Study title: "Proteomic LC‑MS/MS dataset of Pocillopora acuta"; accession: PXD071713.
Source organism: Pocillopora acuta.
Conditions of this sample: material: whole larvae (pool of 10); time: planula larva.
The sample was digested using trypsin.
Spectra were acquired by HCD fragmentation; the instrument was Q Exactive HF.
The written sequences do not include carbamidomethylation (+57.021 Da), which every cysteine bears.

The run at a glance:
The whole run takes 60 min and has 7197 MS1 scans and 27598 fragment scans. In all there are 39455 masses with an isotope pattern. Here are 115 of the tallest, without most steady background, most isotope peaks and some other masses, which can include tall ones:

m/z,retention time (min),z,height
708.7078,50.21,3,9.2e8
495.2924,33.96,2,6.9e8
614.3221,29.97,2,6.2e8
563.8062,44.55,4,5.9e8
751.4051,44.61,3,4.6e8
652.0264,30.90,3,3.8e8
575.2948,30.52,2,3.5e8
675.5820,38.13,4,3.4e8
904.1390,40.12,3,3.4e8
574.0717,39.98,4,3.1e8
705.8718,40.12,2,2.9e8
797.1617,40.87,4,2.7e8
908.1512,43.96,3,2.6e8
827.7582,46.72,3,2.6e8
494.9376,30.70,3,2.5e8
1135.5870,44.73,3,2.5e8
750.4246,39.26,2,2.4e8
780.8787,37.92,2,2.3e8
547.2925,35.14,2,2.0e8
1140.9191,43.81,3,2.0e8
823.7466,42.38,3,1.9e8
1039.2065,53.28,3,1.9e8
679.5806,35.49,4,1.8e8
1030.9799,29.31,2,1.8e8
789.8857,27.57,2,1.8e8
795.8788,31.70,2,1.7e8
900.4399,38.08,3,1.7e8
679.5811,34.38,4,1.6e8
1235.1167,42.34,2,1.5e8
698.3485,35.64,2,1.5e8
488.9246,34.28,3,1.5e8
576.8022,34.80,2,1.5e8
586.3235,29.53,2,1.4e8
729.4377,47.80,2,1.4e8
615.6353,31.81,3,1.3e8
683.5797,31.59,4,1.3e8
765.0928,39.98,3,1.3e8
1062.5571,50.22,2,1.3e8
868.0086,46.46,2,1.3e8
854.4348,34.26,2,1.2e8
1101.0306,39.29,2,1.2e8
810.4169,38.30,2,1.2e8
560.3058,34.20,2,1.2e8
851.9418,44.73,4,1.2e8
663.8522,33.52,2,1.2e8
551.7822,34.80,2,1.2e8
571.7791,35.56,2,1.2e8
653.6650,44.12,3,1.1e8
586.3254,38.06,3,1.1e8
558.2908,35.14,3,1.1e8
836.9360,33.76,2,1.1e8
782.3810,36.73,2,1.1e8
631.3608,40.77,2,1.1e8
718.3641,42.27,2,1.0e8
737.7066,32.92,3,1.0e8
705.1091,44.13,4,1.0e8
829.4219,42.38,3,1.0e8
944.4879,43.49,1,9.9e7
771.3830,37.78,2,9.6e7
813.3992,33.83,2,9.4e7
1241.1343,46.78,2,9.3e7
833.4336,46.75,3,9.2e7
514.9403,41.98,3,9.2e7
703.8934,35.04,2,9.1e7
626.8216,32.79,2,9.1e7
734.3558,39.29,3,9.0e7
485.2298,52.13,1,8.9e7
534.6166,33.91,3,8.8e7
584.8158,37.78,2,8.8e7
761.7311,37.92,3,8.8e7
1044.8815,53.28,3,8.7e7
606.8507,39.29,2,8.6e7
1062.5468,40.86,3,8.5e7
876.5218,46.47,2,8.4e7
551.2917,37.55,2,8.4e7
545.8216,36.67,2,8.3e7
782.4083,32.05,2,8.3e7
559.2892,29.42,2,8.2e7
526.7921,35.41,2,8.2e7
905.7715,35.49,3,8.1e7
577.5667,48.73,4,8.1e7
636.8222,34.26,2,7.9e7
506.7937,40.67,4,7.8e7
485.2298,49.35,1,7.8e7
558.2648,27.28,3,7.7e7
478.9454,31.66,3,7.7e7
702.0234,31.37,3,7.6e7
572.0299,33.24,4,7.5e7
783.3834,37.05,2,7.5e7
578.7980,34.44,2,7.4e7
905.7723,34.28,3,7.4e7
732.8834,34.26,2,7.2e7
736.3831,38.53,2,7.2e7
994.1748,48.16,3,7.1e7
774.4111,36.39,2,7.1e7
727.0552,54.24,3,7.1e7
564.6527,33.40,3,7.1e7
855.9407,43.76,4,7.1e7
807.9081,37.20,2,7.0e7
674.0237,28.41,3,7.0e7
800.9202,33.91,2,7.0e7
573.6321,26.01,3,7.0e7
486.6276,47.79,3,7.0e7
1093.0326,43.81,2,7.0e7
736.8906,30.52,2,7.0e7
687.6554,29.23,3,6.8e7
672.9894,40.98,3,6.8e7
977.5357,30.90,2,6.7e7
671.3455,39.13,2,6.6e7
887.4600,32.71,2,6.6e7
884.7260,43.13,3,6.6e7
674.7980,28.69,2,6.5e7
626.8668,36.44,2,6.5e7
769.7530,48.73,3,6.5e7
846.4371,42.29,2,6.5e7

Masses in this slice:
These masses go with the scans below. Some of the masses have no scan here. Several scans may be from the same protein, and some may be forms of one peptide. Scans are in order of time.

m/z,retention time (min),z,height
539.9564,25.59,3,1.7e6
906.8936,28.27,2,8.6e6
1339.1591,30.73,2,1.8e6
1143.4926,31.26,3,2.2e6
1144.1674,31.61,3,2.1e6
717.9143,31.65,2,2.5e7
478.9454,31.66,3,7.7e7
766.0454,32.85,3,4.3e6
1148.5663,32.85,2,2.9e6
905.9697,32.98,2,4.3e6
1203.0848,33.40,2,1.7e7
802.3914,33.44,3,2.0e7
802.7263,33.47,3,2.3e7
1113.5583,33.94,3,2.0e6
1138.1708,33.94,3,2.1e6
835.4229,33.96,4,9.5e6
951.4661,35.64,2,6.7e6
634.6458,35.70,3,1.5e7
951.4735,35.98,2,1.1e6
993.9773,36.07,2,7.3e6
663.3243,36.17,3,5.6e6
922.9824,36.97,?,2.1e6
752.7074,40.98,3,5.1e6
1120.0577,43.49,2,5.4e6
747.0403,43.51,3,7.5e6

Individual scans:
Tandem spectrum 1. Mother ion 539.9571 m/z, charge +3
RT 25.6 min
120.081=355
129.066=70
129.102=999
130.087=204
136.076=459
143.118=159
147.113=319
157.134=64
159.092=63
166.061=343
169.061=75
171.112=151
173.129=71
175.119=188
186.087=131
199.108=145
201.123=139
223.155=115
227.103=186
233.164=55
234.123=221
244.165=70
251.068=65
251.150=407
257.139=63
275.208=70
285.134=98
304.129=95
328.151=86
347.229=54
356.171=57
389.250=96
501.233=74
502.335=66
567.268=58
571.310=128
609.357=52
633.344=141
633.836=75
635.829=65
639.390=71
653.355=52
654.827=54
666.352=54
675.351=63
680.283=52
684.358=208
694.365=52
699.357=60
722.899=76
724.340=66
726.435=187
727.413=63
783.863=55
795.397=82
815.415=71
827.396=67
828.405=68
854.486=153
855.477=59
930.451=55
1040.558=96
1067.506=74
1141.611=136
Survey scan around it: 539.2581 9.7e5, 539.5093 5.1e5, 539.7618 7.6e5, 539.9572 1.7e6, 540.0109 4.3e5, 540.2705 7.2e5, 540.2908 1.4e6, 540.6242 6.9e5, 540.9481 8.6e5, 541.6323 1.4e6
Peak identities: immonium W at 159.09 | y1+ at 175.12 | a2+ at 223.16 | b2+ at 251.15 | int PET at 328.15 | y3+ at 389.25 | y4+ at 502.34 | y9++ at 571.31 | y10++ at 635.83 | y5+ at 639.39 | y11-H2O++ at 675.35 | y11++ at 684.36 | y6+ at 726.44 | y7+ at 854.49 | y8+ at 1040.56 | y9+ at 1141.61
Proposed peptide: IHPETWQSHITLR [99%]
From: F5/8 type C domain-containing protein (PMEA_00001637, A0AAU9WC68, Pocillopora meandrina)

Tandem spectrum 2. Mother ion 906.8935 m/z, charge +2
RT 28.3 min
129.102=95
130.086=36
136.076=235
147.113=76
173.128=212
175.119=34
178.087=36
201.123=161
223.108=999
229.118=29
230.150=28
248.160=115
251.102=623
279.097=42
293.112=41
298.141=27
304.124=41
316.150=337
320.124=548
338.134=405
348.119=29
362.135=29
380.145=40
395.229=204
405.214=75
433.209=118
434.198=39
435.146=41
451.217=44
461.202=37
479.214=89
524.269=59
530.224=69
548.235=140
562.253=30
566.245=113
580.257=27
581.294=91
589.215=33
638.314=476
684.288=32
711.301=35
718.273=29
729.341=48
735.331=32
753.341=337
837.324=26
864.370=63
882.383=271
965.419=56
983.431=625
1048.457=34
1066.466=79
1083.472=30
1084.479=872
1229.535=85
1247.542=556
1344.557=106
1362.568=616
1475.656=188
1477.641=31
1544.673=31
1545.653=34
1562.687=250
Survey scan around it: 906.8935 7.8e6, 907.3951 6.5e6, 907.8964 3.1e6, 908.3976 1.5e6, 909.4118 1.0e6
Peak identities: y1-H2O+ at 129.10 | y1-NH3+ at 130.09 | immonium Y at 136.08 | y1+ at 147.11 | int SL-CO at 173.13 | int SL at 201.12 | a2+ at 223.11 | int LD at 229.12 | y2-H2O+ at 230.15 | y2+ at 248.16 | b2+ at 251.10 | int DY at 279.10 | int SLD-H2O at 298.14 | int SLD at 316.15 | b3-H2O+ at 320.12 | b3+ at 338.13 | int DYT-H2O at 362.14 | int DYT at 380.15 | y3+ at 395.23 | b4-H2O+ at 433.21 | b4+ at 451.22 | int YSLD at 479.21 | y4+ at 524.27 | b5-H2O+ at 548.24 | b5+ at 566.25 | y5+ at 581.29 | y6+ at 638.31 | b6-H2O+ at 711.30 | y7-H2O+ at 735.33 | y7+ at 753.34 | y8-H2O+ at 864.37 | y8+ at 882.38 | y9-H2O+ at 965.42 | y9+ at 983.43 | y10-H2O+ at 1066.47 | y10+ at 1084.48 | y11-H2O+ at 1229.54 | y11+ at 1247.54 | y12-H2O+ at 1344.56 | y12+ at 1362.57 | y13+ at 1475.66 | y14-H2O+ at 1544.67 | y14-NH3+ at 1545.65 | y14+ at 1562.69
Proposed peptide: SYSLDYTTEDGGEFTK [99%]
From: F5/8 type C domain-containing protein (PMEA_00001637, A0AAU9WC68, Pocillopora meandrina)

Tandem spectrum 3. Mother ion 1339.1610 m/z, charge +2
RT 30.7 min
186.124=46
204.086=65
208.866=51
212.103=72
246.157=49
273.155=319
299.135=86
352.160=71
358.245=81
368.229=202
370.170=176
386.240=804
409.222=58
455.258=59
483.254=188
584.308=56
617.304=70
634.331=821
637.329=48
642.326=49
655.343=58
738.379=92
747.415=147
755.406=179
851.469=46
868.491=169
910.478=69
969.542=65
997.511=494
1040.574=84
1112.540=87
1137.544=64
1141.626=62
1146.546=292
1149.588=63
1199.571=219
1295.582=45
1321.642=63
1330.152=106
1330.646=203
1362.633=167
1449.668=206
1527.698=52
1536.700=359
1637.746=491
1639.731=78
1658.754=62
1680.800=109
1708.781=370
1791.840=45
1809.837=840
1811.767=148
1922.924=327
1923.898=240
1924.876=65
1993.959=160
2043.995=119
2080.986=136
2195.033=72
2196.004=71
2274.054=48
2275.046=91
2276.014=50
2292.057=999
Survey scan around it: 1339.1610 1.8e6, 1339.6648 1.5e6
Peak identities: int GK at 186.12 | int PN at 212.10 | y2+ at 246.16 | b3+ at 273.16 | int PNS at 299.14 | a4+ at 358.25 | b4-H2O+ at 368.23 | int PNSA at 370.17 | b4+ at 386.24 | y3+ at 409.22 | int PNSAI at 483.25 | int PNSAIT at 584.31 | y5-NH3+ at 617.30 | y5+ at 634.33 | b8-NH3+ at 738.38 | y6+ at 747.42 | b8+ at 755.41 | b9-NH3+ at 851.47 | b9+ at 868.49 | y7+ at 910.48 | b10+ at 969.54 | y8+ at 997.51 | b11+ at 1040.57 | y9+ at 1112.54 | y21-H2O++ at 1137.54 | b12+ at 1141.63 | y21++ at 1146.55 | y10+ at 1199.57 | prec-H2O++ at 1330.15 | prec-NH3++ at 1330.65 | y11+ at 1362.63 | y12+ at 1449.67 | y13+ at 1536.70 | y14+ at 1637.75 | b17+ at 1680.80 | y15+ at 1708.78 | y16-H2O+ at 1791.84 | y16+ at 1809.84 | y17+ at 1922.92 | y18+ at 1993.96 | b20+ at 2044.00 | y19+ at 2080.99 | y20+ at 2195.03 | y21-H2O+ at 2274.05 | y21-NH3+ at 2275.05 | y21+ at 2292.06
Proposed peptide: SGKIPNSAITATSSYSDSYLPQYAR [99%]
From: F5/8 type C domain-containing protein (PMEA_00001637, A0AAU9WC68, Pocillopora meandrina)

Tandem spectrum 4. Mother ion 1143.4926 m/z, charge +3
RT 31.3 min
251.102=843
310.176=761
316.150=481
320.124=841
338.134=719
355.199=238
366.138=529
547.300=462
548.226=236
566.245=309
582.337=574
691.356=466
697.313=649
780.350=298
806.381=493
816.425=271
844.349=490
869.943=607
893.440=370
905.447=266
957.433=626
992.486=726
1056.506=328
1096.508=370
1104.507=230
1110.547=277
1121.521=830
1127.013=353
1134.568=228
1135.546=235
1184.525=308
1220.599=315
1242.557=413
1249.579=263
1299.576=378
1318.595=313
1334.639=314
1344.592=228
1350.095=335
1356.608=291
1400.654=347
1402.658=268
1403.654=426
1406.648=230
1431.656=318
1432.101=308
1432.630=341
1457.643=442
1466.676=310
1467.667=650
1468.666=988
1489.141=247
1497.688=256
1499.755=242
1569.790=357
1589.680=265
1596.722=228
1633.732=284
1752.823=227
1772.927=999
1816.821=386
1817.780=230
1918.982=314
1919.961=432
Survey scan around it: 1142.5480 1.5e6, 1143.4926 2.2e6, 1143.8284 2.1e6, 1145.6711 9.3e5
Peak identities: b2+ at 251.10 | y2+ at 310.18 | int SLD at 316.15 | b3-H2O+ at 320.12 | b3+ at 338.13 | b5+ at 566.25 | y6+ at 697.31 | y7-CH4SO+ at 780.35 | y7+ at 844.35 | y8-CH4SO+ at 893.44 | y8+ at 957.43 | y9+ at 1056.51 | y20++ at 1127.01 | y21++ at 1184.53 | y11+ at 1242.56 | y23++ at 1299.58 | y24++ at 1350.10 | y12+ at 1356.61 | y13-CH4SO+ at 1406.65 | y26++ at 1489.14 | y14+ at 1633.73
Proposed peptide: SYSLDYTTEDGGEFTKYNNGEVLM(+15.99)GNTDYK with an M+1 precursor [99%]
From: F5/8 type C domain-containing protein (PMEA_00001637, A0AAU9WC68, Pocillopora meandrina)

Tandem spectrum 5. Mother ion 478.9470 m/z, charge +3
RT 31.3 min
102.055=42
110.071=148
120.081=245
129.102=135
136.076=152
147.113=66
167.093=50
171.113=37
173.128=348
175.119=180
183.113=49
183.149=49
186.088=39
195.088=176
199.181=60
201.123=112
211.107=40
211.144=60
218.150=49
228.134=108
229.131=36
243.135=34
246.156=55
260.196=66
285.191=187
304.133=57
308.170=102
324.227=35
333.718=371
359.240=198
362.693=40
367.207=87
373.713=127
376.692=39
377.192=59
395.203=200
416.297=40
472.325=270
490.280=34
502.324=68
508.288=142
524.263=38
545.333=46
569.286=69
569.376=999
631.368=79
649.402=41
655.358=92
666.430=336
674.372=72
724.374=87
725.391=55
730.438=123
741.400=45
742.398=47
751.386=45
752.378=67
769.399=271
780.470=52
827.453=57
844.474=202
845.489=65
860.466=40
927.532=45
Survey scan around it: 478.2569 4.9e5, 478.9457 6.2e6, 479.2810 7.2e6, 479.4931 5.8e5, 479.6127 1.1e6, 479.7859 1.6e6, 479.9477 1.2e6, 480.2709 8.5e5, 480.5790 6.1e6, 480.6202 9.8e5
Peak identities: immonium H at 110.07 | immonium F at 120.08 | int GH-CO at 167.09 | a2+ at 173.13 | y1+ at 175.12 | b2-H2O+ at 183.11 | int PI-CO at 183.15 | int GH at 195.09 | b2+ at 201.12 | int PI at 211.14 | y2-NH3+ at 229.13 | y2+ at 246.16 | y5++ at 285.19 | int GHI at 308.17 | int PII at 324.23 | y6++ at 333.72 | y3+ at 359.24 | a4+ at 367.21 | b7-NH3++ at 376.69 | b4-H2O+ at 377.19 | b4+ at 395.20 | y4+ at 472.33 | b5-H2O+ at 490.28 | b5+ at 508.29 | y5+ at 569.38 | y6-NH3+ at 649.40 | b6+ at 655.36 | y6+ at 666.43 | a7+ at 741.40 | b7-H2O+ at 751.39 | b7-NH3+ at 752.38 | b7+ at 769.40 | y7+ at 780.47 | y8+ at 927.53
Proposed peptide: TVGHIFNPPIIAR [99%]
From: F5/8 type C domain-containing protein (PMEA_00001637, A0AAU9WC68, Pocillopora meandrina)

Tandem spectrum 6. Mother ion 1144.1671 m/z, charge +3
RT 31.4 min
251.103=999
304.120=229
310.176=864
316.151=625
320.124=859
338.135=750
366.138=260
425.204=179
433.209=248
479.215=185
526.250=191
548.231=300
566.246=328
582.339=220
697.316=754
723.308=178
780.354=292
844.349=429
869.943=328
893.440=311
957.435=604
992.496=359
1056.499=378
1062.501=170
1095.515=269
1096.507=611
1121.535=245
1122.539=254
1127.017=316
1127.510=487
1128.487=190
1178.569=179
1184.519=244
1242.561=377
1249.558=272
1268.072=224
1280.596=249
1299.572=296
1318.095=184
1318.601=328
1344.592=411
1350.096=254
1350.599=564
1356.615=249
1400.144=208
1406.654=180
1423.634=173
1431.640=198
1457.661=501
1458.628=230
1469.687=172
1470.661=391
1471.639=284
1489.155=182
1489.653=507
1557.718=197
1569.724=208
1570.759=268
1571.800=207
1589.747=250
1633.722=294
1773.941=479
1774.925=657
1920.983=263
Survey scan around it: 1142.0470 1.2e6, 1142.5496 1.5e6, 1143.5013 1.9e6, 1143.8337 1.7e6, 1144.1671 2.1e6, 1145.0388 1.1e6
Peak identities: b2+ at 251.10 | y2+ at 310.18 | int SLD at 316.15 | b3-H2O+ at 320.12 | b3+ at 338.14 | y3+ at 425.20 | b4-H2O+ at 433.21 | y8++ at 479.22 | y4+ at 526.25 | b5-H2O+ at 548.23 | b5+ at 566.25 | y6+ at 697.32 | y7-CH4SO+ at 780.35 | y7+ at 844.35 | y8-CH4SO+ at 893.44 | y8+ at 957.44 | y9+ at 1056.50 | y20++ at 1127.02 | y20++ iso1 at 1127.51 | y11-CH4SO+ at 1178.57 | y21++ at 1184.52 | y11+ at 1242.56 | y23++ at 1299.57 | y24-CH4SO++ at 1318.10 | y24-CH4SO++ iso1 at 1318.60 | y24++ at 1350.10 | y24++ iso1 at 1350.60 | y12+ at 1356.62 | y13-CH4SO+ at 1406.65 | y25++ at 1431.64 | y13+ at 1470.66 | y26++ at 1489.16 | y26++ iso1 at 1489.65 | y14-CH4SO+ at 1569.72 | y14+ at 1633.72
Proposed peptide: SYSLDYTTEDGGEFTKYNNGEVLM(+15.99)GNTDYK with an M+3 precursor [99%]
From: F5/8 type C domain-containing protein (PMEA_00001637, A0AAU9WC68, Pocillopora meandrina)

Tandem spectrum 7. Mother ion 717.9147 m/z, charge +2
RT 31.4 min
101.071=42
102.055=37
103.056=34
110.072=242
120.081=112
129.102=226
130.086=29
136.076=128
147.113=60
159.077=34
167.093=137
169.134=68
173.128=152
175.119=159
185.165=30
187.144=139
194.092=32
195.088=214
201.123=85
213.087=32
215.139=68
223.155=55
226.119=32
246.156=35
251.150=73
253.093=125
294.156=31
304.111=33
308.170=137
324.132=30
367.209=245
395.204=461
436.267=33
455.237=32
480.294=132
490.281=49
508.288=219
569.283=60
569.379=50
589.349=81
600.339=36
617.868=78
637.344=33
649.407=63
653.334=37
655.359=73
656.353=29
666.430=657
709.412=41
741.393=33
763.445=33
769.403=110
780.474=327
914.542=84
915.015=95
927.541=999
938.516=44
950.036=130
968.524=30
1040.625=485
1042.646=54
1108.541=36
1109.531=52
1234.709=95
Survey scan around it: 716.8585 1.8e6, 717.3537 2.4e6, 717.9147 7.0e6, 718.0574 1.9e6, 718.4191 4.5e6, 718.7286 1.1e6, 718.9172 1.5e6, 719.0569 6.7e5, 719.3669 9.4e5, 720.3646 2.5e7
The same neutral mass as scan 5, at another charge and at about the same time. Recurring here: scan 5's b6+, b7+, y1+, y2+, y5+, y6+, y7+ and y8+.
Peak identities: immonium H at 110.07 | immonium F at 120.08 | int GH-CO at 167.09 | a2+ at 173.13 | y1+ at 175.12 | int GH at 195.09 | b2+ at 201.12 | int HI-CO at 223.16 | y2+ at 246.16 | int HI at 251.15 | int VGH at 294.16 | int GHI at 308.17 | a4+ at 367.21 | b4+ at 395.20 | int GHIF at 455.24 | a5+ at 480.29 | b5-H2O+ at 490.28 | b5+ at 508.29 | y5+ at 569.38 | y10++ at 589.35 | b6-H2O+ at 637.34 | y6-NH3+ at 649.41 | b6+ at 655.36 | y6+ at 666.43 | y7-NH3+ at 763.45 | b7+ at 769.40 | y7+ at 780.47 | y8+ at 927.54 | y9+ at 1040.63 | y11+ at 1234.71
Proposed peptide: TVGHIFNPPIIAR [99%]
From: F5/8 type C domain-containing protein (PMEA_00001637, A0AAU9WC68, Pocillopora meandrina)

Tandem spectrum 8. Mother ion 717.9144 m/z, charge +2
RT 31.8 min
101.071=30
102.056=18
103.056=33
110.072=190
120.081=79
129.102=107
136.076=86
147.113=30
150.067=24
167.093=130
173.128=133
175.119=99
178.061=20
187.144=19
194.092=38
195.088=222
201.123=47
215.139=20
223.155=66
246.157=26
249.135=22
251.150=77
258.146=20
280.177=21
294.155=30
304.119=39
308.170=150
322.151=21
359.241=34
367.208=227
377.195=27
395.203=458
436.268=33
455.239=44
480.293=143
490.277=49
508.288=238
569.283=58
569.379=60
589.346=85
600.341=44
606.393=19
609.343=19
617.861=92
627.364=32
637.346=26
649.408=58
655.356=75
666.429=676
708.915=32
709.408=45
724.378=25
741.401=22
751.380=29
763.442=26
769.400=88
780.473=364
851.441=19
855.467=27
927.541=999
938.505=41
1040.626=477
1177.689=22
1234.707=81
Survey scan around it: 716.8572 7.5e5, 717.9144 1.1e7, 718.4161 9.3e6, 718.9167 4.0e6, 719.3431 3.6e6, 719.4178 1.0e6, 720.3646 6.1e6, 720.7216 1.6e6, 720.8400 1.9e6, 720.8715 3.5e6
Same precursor as scan 7 and at about the same time. Recurring here: that scan's y2+, y5+, y6+, y7+, y8+, y9+, y10++ and y11+.
Peak identities: immonium H at 110.07 | immonium F at 120.08 | int GH-CO at 167.09 | a2+ at 173.13 | y1+ at 175.12 | int GH at 195.09 | b2+ at 201.12 | int HI-CO at 223.16 | y2+ at 246.16 | int HI at 251.15 | b3+ at 258.15 | int VGH at 294.16 | int GHI at 308.17 | y3+ at 359.24 | a4+ at 367.21 | b4-H2O+ at 377.20 | b4+ at 395.20 | int GHIF at 455.24 | a5+ at 480.29 | b5-H2O+ at 490.28 | b5+ at 508.29 | y5+ at 569.38 | y10++ at 589.35 | y11-NH3++ at 609.34 | y11++ at 617.86 | a6+ at 627.36 | b6-H2O+ at 637.35 | y6-NH3+ at 649.41 | b6+ at 655.36 | y6+ at 666.43 | prec-H2O++ at 708.92 | prec-NH3++ at 709.41 | a7+ at 741.40 | y7-NH3+ at 763.44 | b7+ at 769.40 | y7+ at 780.47 | y8+ at 927.54 | y9+ at 1040.63 | y10+ at 1177.69 | y11+ at 1234.71
Proposed peptide: TVGHIFNPPIIAR [99%]
From: F5/8 type C domain-containing protein (PMEA_00001637, A0AAU9WC68, Pocillopora meandrina)

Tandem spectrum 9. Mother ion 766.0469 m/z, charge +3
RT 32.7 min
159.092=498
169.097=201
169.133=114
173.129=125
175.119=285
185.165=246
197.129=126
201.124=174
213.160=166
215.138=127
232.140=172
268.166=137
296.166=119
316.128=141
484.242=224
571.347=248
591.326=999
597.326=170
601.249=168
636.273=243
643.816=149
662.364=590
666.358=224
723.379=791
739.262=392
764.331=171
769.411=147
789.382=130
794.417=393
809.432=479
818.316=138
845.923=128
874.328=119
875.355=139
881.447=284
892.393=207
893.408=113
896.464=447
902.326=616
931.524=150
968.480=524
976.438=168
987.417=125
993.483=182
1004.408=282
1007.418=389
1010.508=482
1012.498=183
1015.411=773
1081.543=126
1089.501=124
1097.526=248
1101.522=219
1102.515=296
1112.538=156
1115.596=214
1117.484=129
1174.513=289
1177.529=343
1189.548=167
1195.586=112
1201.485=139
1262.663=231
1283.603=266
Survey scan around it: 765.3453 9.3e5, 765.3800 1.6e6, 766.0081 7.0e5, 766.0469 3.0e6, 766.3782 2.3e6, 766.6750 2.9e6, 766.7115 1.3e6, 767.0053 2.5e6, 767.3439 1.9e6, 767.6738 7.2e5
Peak identities: y1+ at 175.12 | y2+ at 232.14 | y5++ at 296.17 | b5+ at 484.24 | y5+ at 591.33 | b6+ at 597.33 | y6+ at 662.36 | b8+ at 769.41 | y7+ at 809.43 | y8+ at 896.46 | y9-NH3+ at 993.48 | y9+ at 1010.51 | b11-H2O+ at 1012.50 | y10+ at 1081.54 | y11+ at 1195.59
Proposed peptide: IPDSAITASSSANANSFAPYVGR [99%]
From: F5/8 type C domain-containing protein (PMEA_00001637, A0AAU9WC68, Pocillopora meandrina)

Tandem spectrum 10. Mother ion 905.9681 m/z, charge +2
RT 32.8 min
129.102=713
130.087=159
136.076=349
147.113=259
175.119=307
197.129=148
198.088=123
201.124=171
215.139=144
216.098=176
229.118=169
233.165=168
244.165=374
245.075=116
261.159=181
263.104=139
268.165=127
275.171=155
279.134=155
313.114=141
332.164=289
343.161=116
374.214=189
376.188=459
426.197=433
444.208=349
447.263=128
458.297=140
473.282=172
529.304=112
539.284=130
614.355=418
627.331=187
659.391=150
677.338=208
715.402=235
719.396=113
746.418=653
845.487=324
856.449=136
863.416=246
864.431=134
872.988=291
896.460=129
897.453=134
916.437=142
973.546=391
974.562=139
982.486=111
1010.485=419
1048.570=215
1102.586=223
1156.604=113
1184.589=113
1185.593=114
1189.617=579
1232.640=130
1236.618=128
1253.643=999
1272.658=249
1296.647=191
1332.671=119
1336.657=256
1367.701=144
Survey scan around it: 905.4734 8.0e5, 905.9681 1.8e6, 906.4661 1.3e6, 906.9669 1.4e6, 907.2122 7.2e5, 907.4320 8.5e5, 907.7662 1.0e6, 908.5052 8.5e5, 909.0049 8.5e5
Peak identities: y1-H2O+ at 129.10 | y1-NH3+ at 130.09 | y1+ at 147.11 | a2+ at 201.12 | b2+ at 229.12 | y2+ at 244.17 | b3+ at 343.16 | b4-H2O+ at 426.20 | b4+ at 444.21 | b5-H2O+ at 539.28 | y11++ at 627.33 | y6+ at 719.40 | y7+ at 856.45 | prec-H2O++ at 896.46 | y10+ at 1156.60 | y11-NH3+ at 1236.62 | y11+ at 1253.64
Proposed peptide: LDNTLPSNVHAAWFPK with an M+1 precursor [99%]
From: F5/8 type C domain-containing protein (PMEA_00001637, A0AAU9WC68, Pocillopora meandrina)

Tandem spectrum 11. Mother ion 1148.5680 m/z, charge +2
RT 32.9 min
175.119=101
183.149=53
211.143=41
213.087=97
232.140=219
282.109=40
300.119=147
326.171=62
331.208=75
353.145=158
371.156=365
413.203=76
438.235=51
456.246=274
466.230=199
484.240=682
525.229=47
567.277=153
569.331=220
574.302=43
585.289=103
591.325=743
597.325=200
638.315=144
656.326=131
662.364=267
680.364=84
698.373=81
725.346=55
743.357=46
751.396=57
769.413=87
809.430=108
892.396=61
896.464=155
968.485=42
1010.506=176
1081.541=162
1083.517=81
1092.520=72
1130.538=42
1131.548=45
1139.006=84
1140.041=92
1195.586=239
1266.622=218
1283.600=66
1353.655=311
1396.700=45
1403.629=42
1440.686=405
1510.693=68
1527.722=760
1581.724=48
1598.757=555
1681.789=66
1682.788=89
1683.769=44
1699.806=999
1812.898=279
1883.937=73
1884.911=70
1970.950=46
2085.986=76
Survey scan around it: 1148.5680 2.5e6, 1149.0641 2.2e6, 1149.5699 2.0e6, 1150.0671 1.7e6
Same neutral mass as scan 9, in a different charge state and at about the same time. The peaks in common include scan 9's y2+, y5+, y6+, y7+, y8+, y9+, y10+ and y11+.
Peak identities: y1+ at 175.12 | a2+ at 183.15 | b2+ at 211.14 | int PD at 213.09 | y2+ at 232.14 | int PDS-H2O at 282.11 | int PDS at 300.12 | b3+ at 326.17 | y3+ at 331.21 | int PDSA at 371.16 | b4+ at 413.20 | a5+ at 456.25 | b5-H2O+ at 466.23 | b5+ at 484.24 | a6+ at 569.33 | y5-NH3+ at 574.30 | int PDSAIT at 585.29 | y5+ at 591.33 | b6+ at 597.33 | y6+ at 662.36 | b7-H2O+ at 680.36 | b7+ at 698.37 | b8-H2O+ at 751.40 | b8+ at 769.41 | y7+ at 809.43 | y8+ at 896.46 | y9+ at 1010.51 | y10+ at 1081.54 | prec-NH3++ at 1140.04 | y11+ at 1195.59 | y12+ at 1266.62 | y13+ at 1353.66 | y14+ at 1440.69 | y15-NH3+ at 1510.69 | y15+ at 1527.72 | y16-NH3+ at 1581.72 | y16+ at 1598.76 | y17-H2O+ at 1681.79 | y17-NH3+ at 1682.79 | y17+ at 1699.81 | y18+ at 1812.90 | y19+ at 1883.94 | y20+ at 1970.95 | y21+ at 2085.99
Proposed peptide: IPDSAITASSSANANSFAPYVGR [99%]
From: F5/8 type C domain-containing protein (PMEA_00001637, A0AAU9WC68, Pocillopora meandrina)

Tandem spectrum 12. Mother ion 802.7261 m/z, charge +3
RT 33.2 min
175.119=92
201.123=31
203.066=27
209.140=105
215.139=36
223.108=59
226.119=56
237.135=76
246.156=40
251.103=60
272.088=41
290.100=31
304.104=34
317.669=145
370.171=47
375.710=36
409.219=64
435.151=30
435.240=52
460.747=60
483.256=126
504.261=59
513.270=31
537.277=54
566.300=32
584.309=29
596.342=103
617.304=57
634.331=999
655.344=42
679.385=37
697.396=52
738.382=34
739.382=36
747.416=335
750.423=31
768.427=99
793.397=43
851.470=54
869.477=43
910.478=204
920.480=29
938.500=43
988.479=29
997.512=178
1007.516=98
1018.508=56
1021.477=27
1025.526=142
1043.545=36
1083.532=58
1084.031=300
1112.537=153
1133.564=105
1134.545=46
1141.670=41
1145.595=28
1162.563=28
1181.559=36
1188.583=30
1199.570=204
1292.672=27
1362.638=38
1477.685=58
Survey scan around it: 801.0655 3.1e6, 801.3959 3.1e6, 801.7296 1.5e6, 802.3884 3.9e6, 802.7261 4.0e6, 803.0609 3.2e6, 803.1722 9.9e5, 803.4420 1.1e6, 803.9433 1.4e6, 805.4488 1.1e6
Peak identities: y1+ at 175.12 | int SD at 203.07 | int IT at 215.14 | int SY-CO at 223.11 | int PQ at 226.12 | y2+ at 246.16 | int SY at 251.10 | int SDS-H2O at 272.09 | int SDS at 290.10 | y5++ at 317.67 | int PNSA at 370.17 | y3+ at 409.22 | b5+ at 483.26 | y4+ at 537.28 | b6+ at 596.34 | y5-NH3+ at 617.30 | y5+ at 634.33 | y6+ at 747.42 | b8+ at 768.43 | b9-H2O+ at 851.47 | b9+ at 869.48 | y7+ at 910.48 | b10-H2O+ at 938.50 | y18-H2O++ at 988.48 | y8+ at 997.51 | b11-H2O+ at 1025.53 | b11+ at 1043.55 | y9+ at 1112.54 | y10-H2O+ at 1181.56 | b12-H2O+ at 1188.58 | y10+ at 1199.57 | y11+ at 1362.64 | b15-H2O+ at 1477.69
Proposed peptide: IPNSAITATSSYSDSYLPQYAR with an M+1 precursor [99%]
From: F5/8 type C domain-containing protein (PMEA_00001637, A0AAU9WC68, Pocillopora meandrina)

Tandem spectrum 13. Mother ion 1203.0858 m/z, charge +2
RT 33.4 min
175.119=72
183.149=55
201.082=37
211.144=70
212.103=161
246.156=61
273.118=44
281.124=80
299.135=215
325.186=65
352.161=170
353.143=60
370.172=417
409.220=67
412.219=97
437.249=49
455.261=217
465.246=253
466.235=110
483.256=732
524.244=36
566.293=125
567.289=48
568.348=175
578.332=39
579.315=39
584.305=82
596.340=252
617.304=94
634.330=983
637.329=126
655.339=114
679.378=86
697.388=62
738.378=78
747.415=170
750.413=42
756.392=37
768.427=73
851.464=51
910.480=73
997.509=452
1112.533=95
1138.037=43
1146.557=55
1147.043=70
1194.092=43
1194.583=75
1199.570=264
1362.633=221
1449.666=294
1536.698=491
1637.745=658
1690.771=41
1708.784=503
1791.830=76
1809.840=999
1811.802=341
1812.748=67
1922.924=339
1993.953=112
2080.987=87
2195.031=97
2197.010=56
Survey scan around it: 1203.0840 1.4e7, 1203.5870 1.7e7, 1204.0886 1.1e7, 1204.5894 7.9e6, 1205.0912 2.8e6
Compared with scan 3, the neutral mass is about 272.15 Da lighter. Recurring here: that scan's y13+, y14+, y15+, y16+, y17+, y18+, y19+ and y20+. Shifted by that mass: that scan's b8+ to 483.26 (b5+ here), b9+ to 596.34 (b6+ here), b10+ to 697.39 (b7+ here), b11+ to 768.43 (b8+ here).
Peak identities: y1+ at 175.12 | a2+ at 183.15 | b2+ at 211.14 | int PN at 212.10 | y2+ at 246.16 | int NSA at 273.12 | int PNS-H2O at 281.12 | int PNS at 299.14 | b3+ at 325.19 | int PNSA at 370.17 | y3+ at 409.22 | b4+ at 412.22 | a5+ at 455.26 | b5-H2O+ at 465.25 | b5-NH3+ at 466.24 | b5+ at 483.26 | a6+ at 568.35 | b6-H2O+ at 578.33 | b6-NH3+ at 579.32 | int PNSAIT at 584.31 | b6+ at 596.34 | y5-NH3+ at 617.30 | y5+ at 634.33 | b7-H2O+ at 679.38 | b7+ at 697.39 | y6+ at 747.42 | b8-H2O+ at 750.41 | b8+ at 768.43 | b9-H2O+ at 851.46 | y7+ at 910.48 | y8+ at 997.51 | y9+ at 1112.53 | y21-NH3++ at 1138.04 | prec-NH3++ at 1194.58 | y10+ at 1199.57 | y11+ at 1362.63 | y12+ at 1449.67 | y13+ at 1536.70 | y14+ at 1637.75 | y15-H2O+ at 1690.77 | y15+ at 1708.78 | y16-H2O+ at 1791.83 | y16+ at 1809.84 | y17+ at 1922.92 | y18+ at 1993.95 | y19+ at 2080.99 | y20+ at 2195.03
Proposed peptide: IPNSAITATSSYSDSYLPQYAR [99%]
From: F5/8 type C domain-containing protein (PMEA_00001637, A0AAU9WC68, Pocillopora meandrina)

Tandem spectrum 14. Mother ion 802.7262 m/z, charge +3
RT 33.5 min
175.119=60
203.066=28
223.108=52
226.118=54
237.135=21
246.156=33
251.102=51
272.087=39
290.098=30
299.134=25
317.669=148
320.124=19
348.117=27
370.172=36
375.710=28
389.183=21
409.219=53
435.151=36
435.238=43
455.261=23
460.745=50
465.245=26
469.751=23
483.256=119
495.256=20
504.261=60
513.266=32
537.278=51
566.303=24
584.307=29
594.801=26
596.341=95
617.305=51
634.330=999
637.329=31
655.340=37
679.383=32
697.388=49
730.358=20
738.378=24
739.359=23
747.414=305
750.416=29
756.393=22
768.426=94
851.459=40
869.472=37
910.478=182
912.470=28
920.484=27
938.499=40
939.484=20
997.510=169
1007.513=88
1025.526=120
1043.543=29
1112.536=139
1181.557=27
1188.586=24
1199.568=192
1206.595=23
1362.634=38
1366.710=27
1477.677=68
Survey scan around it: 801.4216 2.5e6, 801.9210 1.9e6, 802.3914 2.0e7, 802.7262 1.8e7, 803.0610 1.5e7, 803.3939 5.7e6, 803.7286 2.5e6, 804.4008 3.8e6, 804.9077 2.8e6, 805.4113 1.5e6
Peak identities: y1+ at 175.12 | int SD at 203.07 | int SY-CO at 223.11 | int PQ at 226.12 | y2+ at 246.16 | int SY at 251.10 | int SDS-H2O at 272.09 | int SDS at 290.10 | int PNS at 299.13 | y5++ at 317.67 | int PNSA at 370.17 | int PQY at 389.18 | y3+ at 409.22 | a5+ at 455.26 | b5-H2O+ at 465.25 | b5+ at 483.26 | y4+ at 537.28 | int PNSAIT at 584.31 | b6+ at 596.34 | y5-NH3+ at 617.31 | y5+ at 634.33 | b7-H2O+ at 679.38 | b7+ at 697.39 | y6+ at 747.41 | b8-H2O+ at 750.42 | b8+ at 768.43 | b9-H2O+ at 851.46 | b9+ at 869.47 | y7+ at 910.48 | b10-H2O+ at 938.50 | b10-NH3+ at 939.48 | y8+ at 997.51 | b11-H2O+ at 1025.53 | b11+ at 1043.54 | y9+ at 1112.54 | y10-H2O+ at 1181.56 | b12-H2O+ at 1188.59 | y10+ at 1199.57 | b12+ at 1206.60 | y11+ at 1362.63 | b15-H2O+ at 1477.68
Proposed peptide: IPNSAITATSSYSDSYLPQYAR with an M+1 precursor [99%]
From: F5/8 type C domain-containing protein (PMEA_00001637, A0AAU9WC68, Pocillopora meandrina)

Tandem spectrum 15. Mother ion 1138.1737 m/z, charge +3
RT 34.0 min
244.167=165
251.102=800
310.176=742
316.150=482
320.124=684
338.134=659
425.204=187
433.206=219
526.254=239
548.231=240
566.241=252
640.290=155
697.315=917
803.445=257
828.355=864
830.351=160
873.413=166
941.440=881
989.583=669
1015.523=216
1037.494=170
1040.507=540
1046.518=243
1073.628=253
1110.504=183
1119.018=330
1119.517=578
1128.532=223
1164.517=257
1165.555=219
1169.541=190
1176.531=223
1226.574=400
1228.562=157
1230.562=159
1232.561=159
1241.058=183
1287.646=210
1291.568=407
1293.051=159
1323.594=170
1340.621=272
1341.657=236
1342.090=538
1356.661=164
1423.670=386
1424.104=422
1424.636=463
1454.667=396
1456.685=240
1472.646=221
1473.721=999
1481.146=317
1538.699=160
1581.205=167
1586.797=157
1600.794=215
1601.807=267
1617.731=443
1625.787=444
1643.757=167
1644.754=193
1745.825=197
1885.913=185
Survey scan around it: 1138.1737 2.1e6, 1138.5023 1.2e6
Peak identities: b2+ at 251.10 | y2+ at 310.18 | int SLD at 316.15 | b3-H2O+ at 320.12 | b3+ at 338.13 | y3+ at 425.20 | b4-H2O+ at 433.21 | y4+ at 526.25 | b5-H2O+ at 548.23 | b5+ at 566.24 | y5+ at 640.29 | y6+ at 697.32 | y7+ at 828.36 | b7+ at 830.35 | y15++ at 873.41 | y8+ at 941.44 | y9+ at 1040.51 | y20-NH3++ at 1110.50 | y20++ at 1119.02 | y20++ iso1 at 1119.52 | y10+ at 1169.54 | y21++ at 1176.53 | y11+ at 1226.57 | y22++ at 1241.06 | y23++ at 1291.57 | y12-NH3+ at 1323.59 | y12+ at 1340.62 | y24++ at 1342.09 | y13+ at 1454.67 | y26-NH3++ at 1472.65 | y26++ at 1481.15 | y28++ at 1581.21 | y14+ at 1617.73 | y15+ at 1745.83
Proposed peptide: SYSLDYTTEDGGEFTKYNNGEVLMGNTDYK with an M+1 precursor [99%]
From: F5/8 type C domain-containing protein (PMEA_00001637, A0AAU9WC68, Pocillopora meandrina)

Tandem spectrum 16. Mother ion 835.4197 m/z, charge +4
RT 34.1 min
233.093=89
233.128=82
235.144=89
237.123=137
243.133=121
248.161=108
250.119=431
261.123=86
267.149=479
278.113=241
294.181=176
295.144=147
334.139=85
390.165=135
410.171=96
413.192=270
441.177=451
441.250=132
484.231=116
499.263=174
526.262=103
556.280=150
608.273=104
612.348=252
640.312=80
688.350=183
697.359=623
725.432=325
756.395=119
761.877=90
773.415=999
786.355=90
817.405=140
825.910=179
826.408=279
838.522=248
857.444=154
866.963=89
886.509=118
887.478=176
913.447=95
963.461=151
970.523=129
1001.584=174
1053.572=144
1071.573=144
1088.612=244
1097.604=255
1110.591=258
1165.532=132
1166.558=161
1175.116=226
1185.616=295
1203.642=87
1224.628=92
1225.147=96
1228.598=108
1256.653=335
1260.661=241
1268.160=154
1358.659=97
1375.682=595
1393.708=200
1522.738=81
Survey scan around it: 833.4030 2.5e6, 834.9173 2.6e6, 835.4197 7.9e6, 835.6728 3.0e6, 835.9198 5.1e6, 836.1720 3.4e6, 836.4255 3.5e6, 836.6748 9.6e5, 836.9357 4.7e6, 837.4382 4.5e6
Peak identities: y2+ at 248.16 | a2+ at 250.12 | b2+ at 278.11 | b3+ at 441.18 | int PANKD at 526.26 | y11-H2O++ at 612.35 | y7-NH3+ at 756.40 | y7+ at 773.42 | b6-H2O+ at 786.36 | y15++ at 866.96 | y8+ at 886.51 | y18++ at 1053.57 | y20++ at 1110.59 | y21++ at 1175.12 | y22++ at 1224.63 | y23++ at 1268.16 | b24-H2O++ at 1358.66
Proposed peptide: NYYVTYSVEGGPYLAYKENQLIPANKDTK [90%]
From: F5/8 type C domain-containing protein (PMEA_00001637, A0AAU9WC68, Pocillopora meandrina)

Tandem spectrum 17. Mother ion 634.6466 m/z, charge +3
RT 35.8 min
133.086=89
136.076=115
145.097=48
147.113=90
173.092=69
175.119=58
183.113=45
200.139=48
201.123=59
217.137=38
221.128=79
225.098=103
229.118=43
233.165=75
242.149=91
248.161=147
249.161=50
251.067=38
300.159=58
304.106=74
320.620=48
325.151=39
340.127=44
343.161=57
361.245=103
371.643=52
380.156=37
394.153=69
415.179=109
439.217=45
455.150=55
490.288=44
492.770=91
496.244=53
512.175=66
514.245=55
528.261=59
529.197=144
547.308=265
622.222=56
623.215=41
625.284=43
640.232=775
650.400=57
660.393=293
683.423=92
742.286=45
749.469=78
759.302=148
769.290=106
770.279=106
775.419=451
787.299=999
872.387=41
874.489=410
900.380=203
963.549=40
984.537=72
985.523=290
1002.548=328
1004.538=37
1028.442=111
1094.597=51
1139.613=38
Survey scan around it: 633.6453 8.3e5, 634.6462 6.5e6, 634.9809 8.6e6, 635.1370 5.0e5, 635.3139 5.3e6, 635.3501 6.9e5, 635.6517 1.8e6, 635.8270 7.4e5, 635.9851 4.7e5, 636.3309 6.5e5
Peak identities: y1+ at 147.11 | int DL-CO at 201.12 | b2+ at 225.10 | int DL at 229.12 | int IQ at 242.15 | y2+ at 248.16 | b6++ at 320.62 | b3+ at 340.13 | int QVD at 343.16 | y3+ at 361.25 | b7++ at 394.15 | b4+ at 455.15 | y4+ at 490.29 | y9-H2O++ at 492.77 | b5+ at 512.18 | y5+ at 547.31 | b6-H2O+ at 622.22 | b6+ at 640.23 | y6+ at 660.39 | a7+ at 759.30 | b7-H2O+ at 769.29 | b7-NH3+ at 770.28 | y7+ at 775.42 | b7+ at 787.30 | a8+ at 872.39 | y8+ at 874.49 | b8+ at 900.38 | y9-H2O+ at 984.54 | y9-NH3+ at 985.52 | y9+ at 1002.55 | b9+ at 1028.44
Proposed peptide: SHDDGQFIQVDLGEITK [99%]
From: F5/8 type C domain-containing protein (PMEA_00001637, A0AAU9WC68, Pocillopora meandrina)

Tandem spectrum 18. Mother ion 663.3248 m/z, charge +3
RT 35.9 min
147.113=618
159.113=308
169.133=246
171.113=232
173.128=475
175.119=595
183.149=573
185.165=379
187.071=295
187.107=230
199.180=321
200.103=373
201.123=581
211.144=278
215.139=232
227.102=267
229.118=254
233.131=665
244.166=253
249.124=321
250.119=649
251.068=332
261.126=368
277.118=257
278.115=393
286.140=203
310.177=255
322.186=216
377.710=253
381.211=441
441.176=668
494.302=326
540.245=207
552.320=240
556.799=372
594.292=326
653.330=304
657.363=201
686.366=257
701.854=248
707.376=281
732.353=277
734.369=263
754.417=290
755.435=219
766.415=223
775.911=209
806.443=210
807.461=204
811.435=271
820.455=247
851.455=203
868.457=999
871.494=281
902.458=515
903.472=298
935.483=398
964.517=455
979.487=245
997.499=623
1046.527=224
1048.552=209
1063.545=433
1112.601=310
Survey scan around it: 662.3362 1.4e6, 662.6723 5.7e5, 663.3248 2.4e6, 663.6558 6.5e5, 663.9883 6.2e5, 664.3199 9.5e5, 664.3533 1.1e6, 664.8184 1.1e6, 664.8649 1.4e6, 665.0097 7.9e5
Peak identities: y1+ at 147.11 | a2+ at 250.12 | b2+ at 278.12 | int VEG at 286.14 | y2+ at 310.18 | y6++ at 377.71 | y3+ at 381.21 | b3+ at 441.18 | y4+ at 494.30 | b4+ at 540.25 | y5+ at 657.36 | y6+ at 754.42 | y7+ at 811.44 | y8+ at 868.46 | y9-H2O+ at 979.49 | y9+ at 997.50
Proposed peptide: NYYVTYSVEGGPYLAYK with an M+1 precursor [99%]
From: F5/8 type C domain-containing protein (PMEA_00001637, A0AAU9WC68, Pocillopora meandrina)

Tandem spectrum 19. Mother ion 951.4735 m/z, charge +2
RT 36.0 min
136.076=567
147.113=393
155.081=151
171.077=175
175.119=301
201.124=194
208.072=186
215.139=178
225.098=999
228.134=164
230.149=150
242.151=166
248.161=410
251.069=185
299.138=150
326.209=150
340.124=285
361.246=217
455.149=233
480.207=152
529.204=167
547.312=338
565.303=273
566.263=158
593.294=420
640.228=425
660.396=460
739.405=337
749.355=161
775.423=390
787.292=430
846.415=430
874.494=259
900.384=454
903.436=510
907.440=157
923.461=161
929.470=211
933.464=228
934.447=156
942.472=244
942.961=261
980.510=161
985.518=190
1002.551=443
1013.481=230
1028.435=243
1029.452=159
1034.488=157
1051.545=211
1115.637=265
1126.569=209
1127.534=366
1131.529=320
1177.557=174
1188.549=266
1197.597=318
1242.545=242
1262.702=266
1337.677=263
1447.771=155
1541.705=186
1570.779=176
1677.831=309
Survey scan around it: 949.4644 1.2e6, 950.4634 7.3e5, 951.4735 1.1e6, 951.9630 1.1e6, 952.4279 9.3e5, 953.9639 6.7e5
Same neutral mass as scan 17, at another charge and at about the same time. Shared peaks include scan 17's y1+, y2+, y3+, y5+, y6+, y7+, y8+ and y9+.
Peak identities: y1+ at 147.11 | int IT at 215.14 | b2+ at 225.10 | int QV at 228.13 | y2-H2O+ at 230.15 | int IQ at 242.15 | y2+ at 248.16 | b3+ at 340.12 | y3+ at 361.25 | b4+ at 455.15 | y5+ at 547.31 | b6+ at 640.23 | y6+ at 660.40 | y7+ at 775.42 | b7+ at 787.29 | y8+ at 874.49 | b8+ at 900.38 | prec-H2O++ at 942.47 | prec-NH3++ at 942.96 | y9-NH3+ at 985.52 | y9+ at 1002.55 | b9+ at 1028.44 | y10+ at 1115.64 | b10+ at 1127.53 | b11+ at 1242.55 | y11+ at 1262.70 | y13+ at 1447.77 | b14+ at 1541.71 | y15+ at 1677.83
Proposed peptide: SHDDGQFIQVDLGEITK [90%]
From: F5/8 type C domain-containing protein (PMEA_00001637, A0AAU9WC68, Pocillopora meandrina)

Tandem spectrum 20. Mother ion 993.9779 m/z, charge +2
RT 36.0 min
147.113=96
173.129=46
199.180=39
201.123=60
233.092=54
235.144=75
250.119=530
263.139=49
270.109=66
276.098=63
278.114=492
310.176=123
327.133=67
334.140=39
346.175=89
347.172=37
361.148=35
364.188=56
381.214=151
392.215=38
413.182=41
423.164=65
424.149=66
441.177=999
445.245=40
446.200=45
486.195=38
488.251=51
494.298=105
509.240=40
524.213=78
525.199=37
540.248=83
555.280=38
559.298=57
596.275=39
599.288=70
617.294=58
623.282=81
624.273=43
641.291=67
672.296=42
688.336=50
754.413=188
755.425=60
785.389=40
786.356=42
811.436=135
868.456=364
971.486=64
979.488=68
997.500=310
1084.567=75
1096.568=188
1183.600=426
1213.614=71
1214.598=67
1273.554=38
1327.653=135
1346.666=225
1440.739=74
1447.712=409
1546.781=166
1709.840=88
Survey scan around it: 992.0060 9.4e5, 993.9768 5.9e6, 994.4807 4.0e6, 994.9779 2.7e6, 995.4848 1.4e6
Peak identities: y1+ at 147.11 | int VT-CO at 173.13 | int VT at 201.12 | int YV-CO at 235.14 | a2+ at 250.12 | int YV at 263.14 | b2+ at 278.11 | y2+ at 310.18 | int YY at 327.13 | y3-NH3+ at 364.19 | y3+ at 381.21 | a3+ at 413.18 | b3-H2O+ at 423.16 | b3-NH3+ at 424.15 | b3+ at 441.18 | int PYLA at 445.25 | y4+ at 494.30 | b4+ at 540.25 | b5-H2O+ at 623.28 | b5-NH3+ at 624.27 | b5+ at 641.29 | y6+ at 754.41 | y7+ at 811.44 | y8+ at 868.46 | y9-H2O+ at 979.49 | y9+ at 997.50 | y10+ at 1096.57 | y11+ at 1183.60 | y12+ at 1346.67 | y13+ at 1447.71 | y14+ at 1546.78 | y15+ at 1709.84
Proposed peptide: NYYVTYSVEGGPYLAYK [99%]
From: F5/8 type C domain-containing protein (PMEA_00001637, A0AAU9WC68, Pocillopora meandrina)

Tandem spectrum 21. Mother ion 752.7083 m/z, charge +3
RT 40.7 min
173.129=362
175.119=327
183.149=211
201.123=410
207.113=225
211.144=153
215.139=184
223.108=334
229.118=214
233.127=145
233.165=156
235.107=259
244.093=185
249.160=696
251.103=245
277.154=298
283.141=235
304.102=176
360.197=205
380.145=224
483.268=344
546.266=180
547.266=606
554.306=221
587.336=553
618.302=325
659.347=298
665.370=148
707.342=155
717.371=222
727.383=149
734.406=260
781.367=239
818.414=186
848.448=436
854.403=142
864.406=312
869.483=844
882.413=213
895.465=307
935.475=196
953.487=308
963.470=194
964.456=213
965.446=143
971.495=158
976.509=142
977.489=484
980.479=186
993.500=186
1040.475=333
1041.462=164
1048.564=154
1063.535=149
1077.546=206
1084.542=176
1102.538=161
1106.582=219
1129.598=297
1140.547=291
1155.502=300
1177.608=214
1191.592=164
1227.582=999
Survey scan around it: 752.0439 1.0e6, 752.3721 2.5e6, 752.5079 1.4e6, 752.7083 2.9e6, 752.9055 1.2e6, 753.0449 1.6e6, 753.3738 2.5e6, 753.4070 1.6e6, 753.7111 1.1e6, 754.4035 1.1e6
Peak identities: y1+ at 175.12 | a2+ at 183.15 | b2+ at 211.14 | y5-CH4SO+ at 483.27 | y5+ at 547.27 | y6-CH4SO+ at 554.31 | y6+ at 618.30 | y7-CH4SO+ at 717.37 | y7+ at 781.37 | y8-CH4SO+ at 818.41 | y8-H2O+ at 864.41 | y8+ at 882.41 | b10-H2O+ at 953.49 | b10+ at 971.50 | y10+ at 1040.48 | b11-H2O+ at 1084.54 | b11+ at 1102.54
Proposed peptide: LPDSVLTASSMLSATYAPGM(+15.99)AR with an M+1 precursor [30%]; alternatively IPDSVLTASSMLSATYAPGM(+15.99)AR with an M+1 precursor [30%]; alternatively LPDSVLTASSMLSATYAP(+15.99)GMAR with an M+1 precursor [25%]
From: F5/8 type C domain-containing protein (PMEA_00001637, A0AAU9WC68, Pocillopora meandrina)

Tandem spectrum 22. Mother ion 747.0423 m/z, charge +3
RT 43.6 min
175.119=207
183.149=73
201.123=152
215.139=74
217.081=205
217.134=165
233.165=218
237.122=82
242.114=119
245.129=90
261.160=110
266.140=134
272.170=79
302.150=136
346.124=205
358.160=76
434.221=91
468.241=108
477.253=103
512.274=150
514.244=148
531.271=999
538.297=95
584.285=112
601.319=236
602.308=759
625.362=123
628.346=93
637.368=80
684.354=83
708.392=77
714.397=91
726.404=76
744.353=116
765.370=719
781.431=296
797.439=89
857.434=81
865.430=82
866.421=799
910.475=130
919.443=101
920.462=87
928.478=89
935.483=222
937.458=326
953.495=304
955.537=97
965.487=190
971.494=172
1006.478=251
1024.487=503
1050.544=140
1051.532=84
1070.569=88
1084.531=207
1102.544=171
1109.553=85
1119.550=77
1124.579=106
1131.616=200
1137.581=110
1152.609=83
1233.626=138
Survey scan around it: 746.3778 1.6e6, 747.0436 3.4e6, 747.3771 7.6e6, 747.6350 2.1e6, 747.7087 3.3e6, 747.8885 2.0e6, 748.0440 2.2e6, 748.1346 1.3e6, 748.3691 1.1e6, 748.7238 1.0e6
Peak identities: y1+ at 175.12 | a2+ at 183.15 | int LS at 201.12 | int LT at 215.14 | y5++ at 266.14 | y4+ at 434.22 | b5+ at 512.27 | y5-NH3+ at 514.24 | y5+ at 531.27 | y6+ at 602.31 | b6+ at 625.36 | b7-H2O+ at 708.39 | b7+ at 726.40 | y7+ at 765.37 | b8+ at 797.44 | y8+ at 866.42 | y9-H2O+ at 919.44 | y9+ at 937.46 | b10-H2O+ at 953.50 | y10-H2O+ at 1006.48 | y10+ at 1024.49 | b11-H2O+ at 1084.53 | b11+ at 1102.54 | y11-H2O+ at 1119.55 | y11+ at 1137.58
Proposed peptide: LPDSVLTASSMLSATYAPGMAR [50%]; alternatively IPDSVLTASSMLSATYAPGMAR [50%]
From: F5/8 type C domain-containing protein (PMEA_00001637, A0AAU9WC68, Pocillopora meandrina)

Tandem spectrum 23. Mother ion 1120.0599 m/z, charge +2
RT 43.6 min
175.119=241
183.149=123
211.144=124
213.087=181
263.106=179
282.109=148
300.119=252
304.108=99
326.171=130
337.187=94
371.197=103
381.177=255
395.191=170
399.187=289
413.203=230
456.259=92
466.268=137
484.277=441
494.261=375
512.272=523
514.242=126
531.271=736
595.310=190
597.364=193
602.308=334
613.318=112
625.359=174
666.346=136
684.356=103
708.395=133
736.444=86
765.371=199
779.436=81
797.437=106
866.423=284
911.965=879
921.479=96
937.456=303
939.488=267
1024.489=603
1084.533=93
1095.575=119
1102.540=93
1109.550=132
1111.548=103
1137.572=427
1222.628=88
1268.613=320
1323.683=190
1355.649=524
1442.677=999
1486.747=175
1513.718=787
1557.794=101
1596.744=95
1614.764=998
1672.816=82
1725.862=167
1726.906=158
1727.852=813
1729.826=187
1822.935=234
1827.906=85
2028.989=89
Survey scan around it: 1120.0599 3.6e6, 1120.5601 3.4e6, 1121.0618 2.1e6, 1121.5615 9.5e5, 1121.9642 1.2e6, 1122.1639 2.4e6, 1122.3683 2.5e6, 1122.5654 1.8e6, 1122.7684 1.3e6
Peak identities: y1+ at 175.12 | a2+ at 183.15 | b2+ at 211.14 | int PD at 213.09 | int PDS-H2O at 282.11 | int PDS at 300.12 | b3+ at 326.17 | b4-H2O+ at 395.19 | int PDSV at 399.19 | b4+ at 413.20 | a5+ at 484.28 | b5-H2O+ at 494.26 | b5+ at 512.27 | y5-NH3+ at 514.24 | y5+ at 531.27 | a6+ at 597.36 | y6+ at 602.31 | int PDSVLT at 613.32 | b6+ at 625.36 | b7-H2O+ at 708.40 | y7+ at 765.37 | b8-H2O+ at 779.44 | b8+ at 797.44 | y8+ at 866.42 | y9+ at 937.46 | y10+ at 1024.49 | b11-H2O+ at 1084.53 | b11+ at 1102.54 | prec-NH3++ at 1111.55 | y11+ at 1137.57 | y12+ at 1268.61 | y13+ at 1355.65 | y14+ at 1442.68 | y15+ at 1513.72 | y16-H2O+ at 1596.74 | y16+ at 1614.76 | y17+ at 1727.85 | y20+ at 2028.99
Proposed peptide: LPDSVLTASSMLSATYAPGMAR [50%]; alternatively IPDSVLTASSMLSATYAPGMAR [50%]
From: F5/8 type C domain-containing protein (PMEA_00001637, A0AAU9WC68, Pocillopora meandrina)

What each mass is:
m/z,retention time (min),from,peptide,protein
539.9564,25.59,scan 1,IHPETWQSHITLR,F5/8 type C domain-containing protein (A0AAU9WC68)
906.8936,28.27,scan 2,SYSLDYTTEDGGEFTK,F5/8 type C domain-containing protein (A0AAU9WC68)
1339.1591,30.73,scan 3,SGKIPNSAITATSSYSDSYLPQYAR,F5/8 type C domain-containing protein (A0AAU9WC68)
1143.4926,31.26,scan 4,SYSLDYTTEDGGEFTKYNNGEVLM(+15.99)GNTDYK with an M+1 precursor,F5/8 type C domain-containing protein (A0AAU9WC68)
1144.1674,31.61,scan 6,SYSLDYTTEDGGEFTKYNNGEVLM(+15.99)GNTDYK with an M+3 precursor,F5/8 type C domain-containing protein (A0AAU9WC68)
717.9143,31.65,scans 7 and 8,TVGHIFNPPIIAR,F5/8 type C domain-containing protein (A0AAU9WC68)
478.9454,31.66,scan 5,TVGHIFNPPIIAR,F5/8 type C domain-containing protein (A0AAU9WC68)
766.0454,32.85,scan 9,IPDSAITASSSANANSFAPYVGR,F5/8 type C domain-containing protein (A0AAU9WC68)
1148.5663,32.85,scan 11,IPDSAITASSSANANSFAPYVGR,F5/8 type C domain-containing protein (A0AAU9WC68)
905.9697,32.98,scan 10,LDNTLPSNVHAAWFPK with an M+1 precursor,F5/8 type C domain-containing protein (A0AAU9WC68)
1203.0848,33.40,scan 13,IPNSAITATSSYSDSYLPQYAR,F5/8 type C domain-containing protein (A0AAU9WC68)
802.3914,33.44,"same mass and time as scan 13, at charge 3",IPNSAITATSSYSDSYLPQYAR,F5/8 type C domain-containing protein (A0AAU9WC68)
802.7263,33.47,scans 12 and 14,IPNSAITATSSYSDSYLPQYAR with an M+1 precursor,F5/8 type C domain-containing protein (A0AAU9WC68)
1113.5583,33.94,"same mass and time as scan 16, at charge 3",NYYVTYSVEGGPYLAYKENQLIPANKDTK,F5/8 type C domain-containing protein (A0AAU9WC68)
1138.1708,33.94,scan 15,SYSLDYTTEDGGEFTKYNNGEVLMGNTDYK with an M+1 precursor,F5/8 type C domain-containing protein (A0AAU9WC68)
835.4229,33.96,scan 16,NYYVTYSVEGGPYLAYKENQLIPANKDTK,F5/8 type C domain-containing protein (A0AAU9WC68)
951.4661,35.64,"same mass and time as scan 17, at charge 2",SHDDGQFIQVDLGEITK,F5/8 type C domain-containing protein (A0AAU9WC68)
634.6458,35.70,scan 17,SHDDGQFIQVDLGEITK,F5/8 type C domain-containing protein (A0AAU9WC68)
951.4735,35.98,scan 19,SHDDGQFIQVDLGEITK,F5/8 type C domain-containing protein (A0AAU9WC68)
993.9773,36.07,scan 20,NYYVTYSVEGGPYLAYK,F5/8 type C domain-containing protein (A0AAU9WC68)
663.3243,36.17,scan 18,NYYVTYSVEGGPYLAYK with an M+1 precursor,F5/8 type C domain-containing protein (A0AAU9WC68)
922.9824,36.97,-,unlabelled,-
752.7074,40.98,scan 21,LPDSVLTASSMLSATYAPGM(+15.99)AR with an M+1 precursor (site uncertain),F5/8 type C domain-containing protein (A0AAU9WC68)
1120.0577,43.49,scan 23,LPDSVLTASSMLSATYAPGMAR (I or L uncertain),F5/8 type C domain-containing protein (A0AAU9WC68)
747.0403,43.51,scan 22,LPDSVLTASSMLSATYAPGMAR (I or L uncertain),F5/8 type C domain-containing protein (A0AAU9WC68)

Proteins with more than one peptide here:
- Scans 1, 2, 3, 4, 5, 6, 7, 8, 9, 10, 11, 12, 13, 14, 15, 16, 17, 18, 19, 20, 21, 22 and 23: 12 peptides of F5/8 type C domain-containing protein (PMEA_00001637, A0AAU9WC68, Pocillopora meandrina). These scans cover residues 610-622, 722-751, 810-832, 971-1028, 1046-1087 and 1132-1153 of its 1774 residues.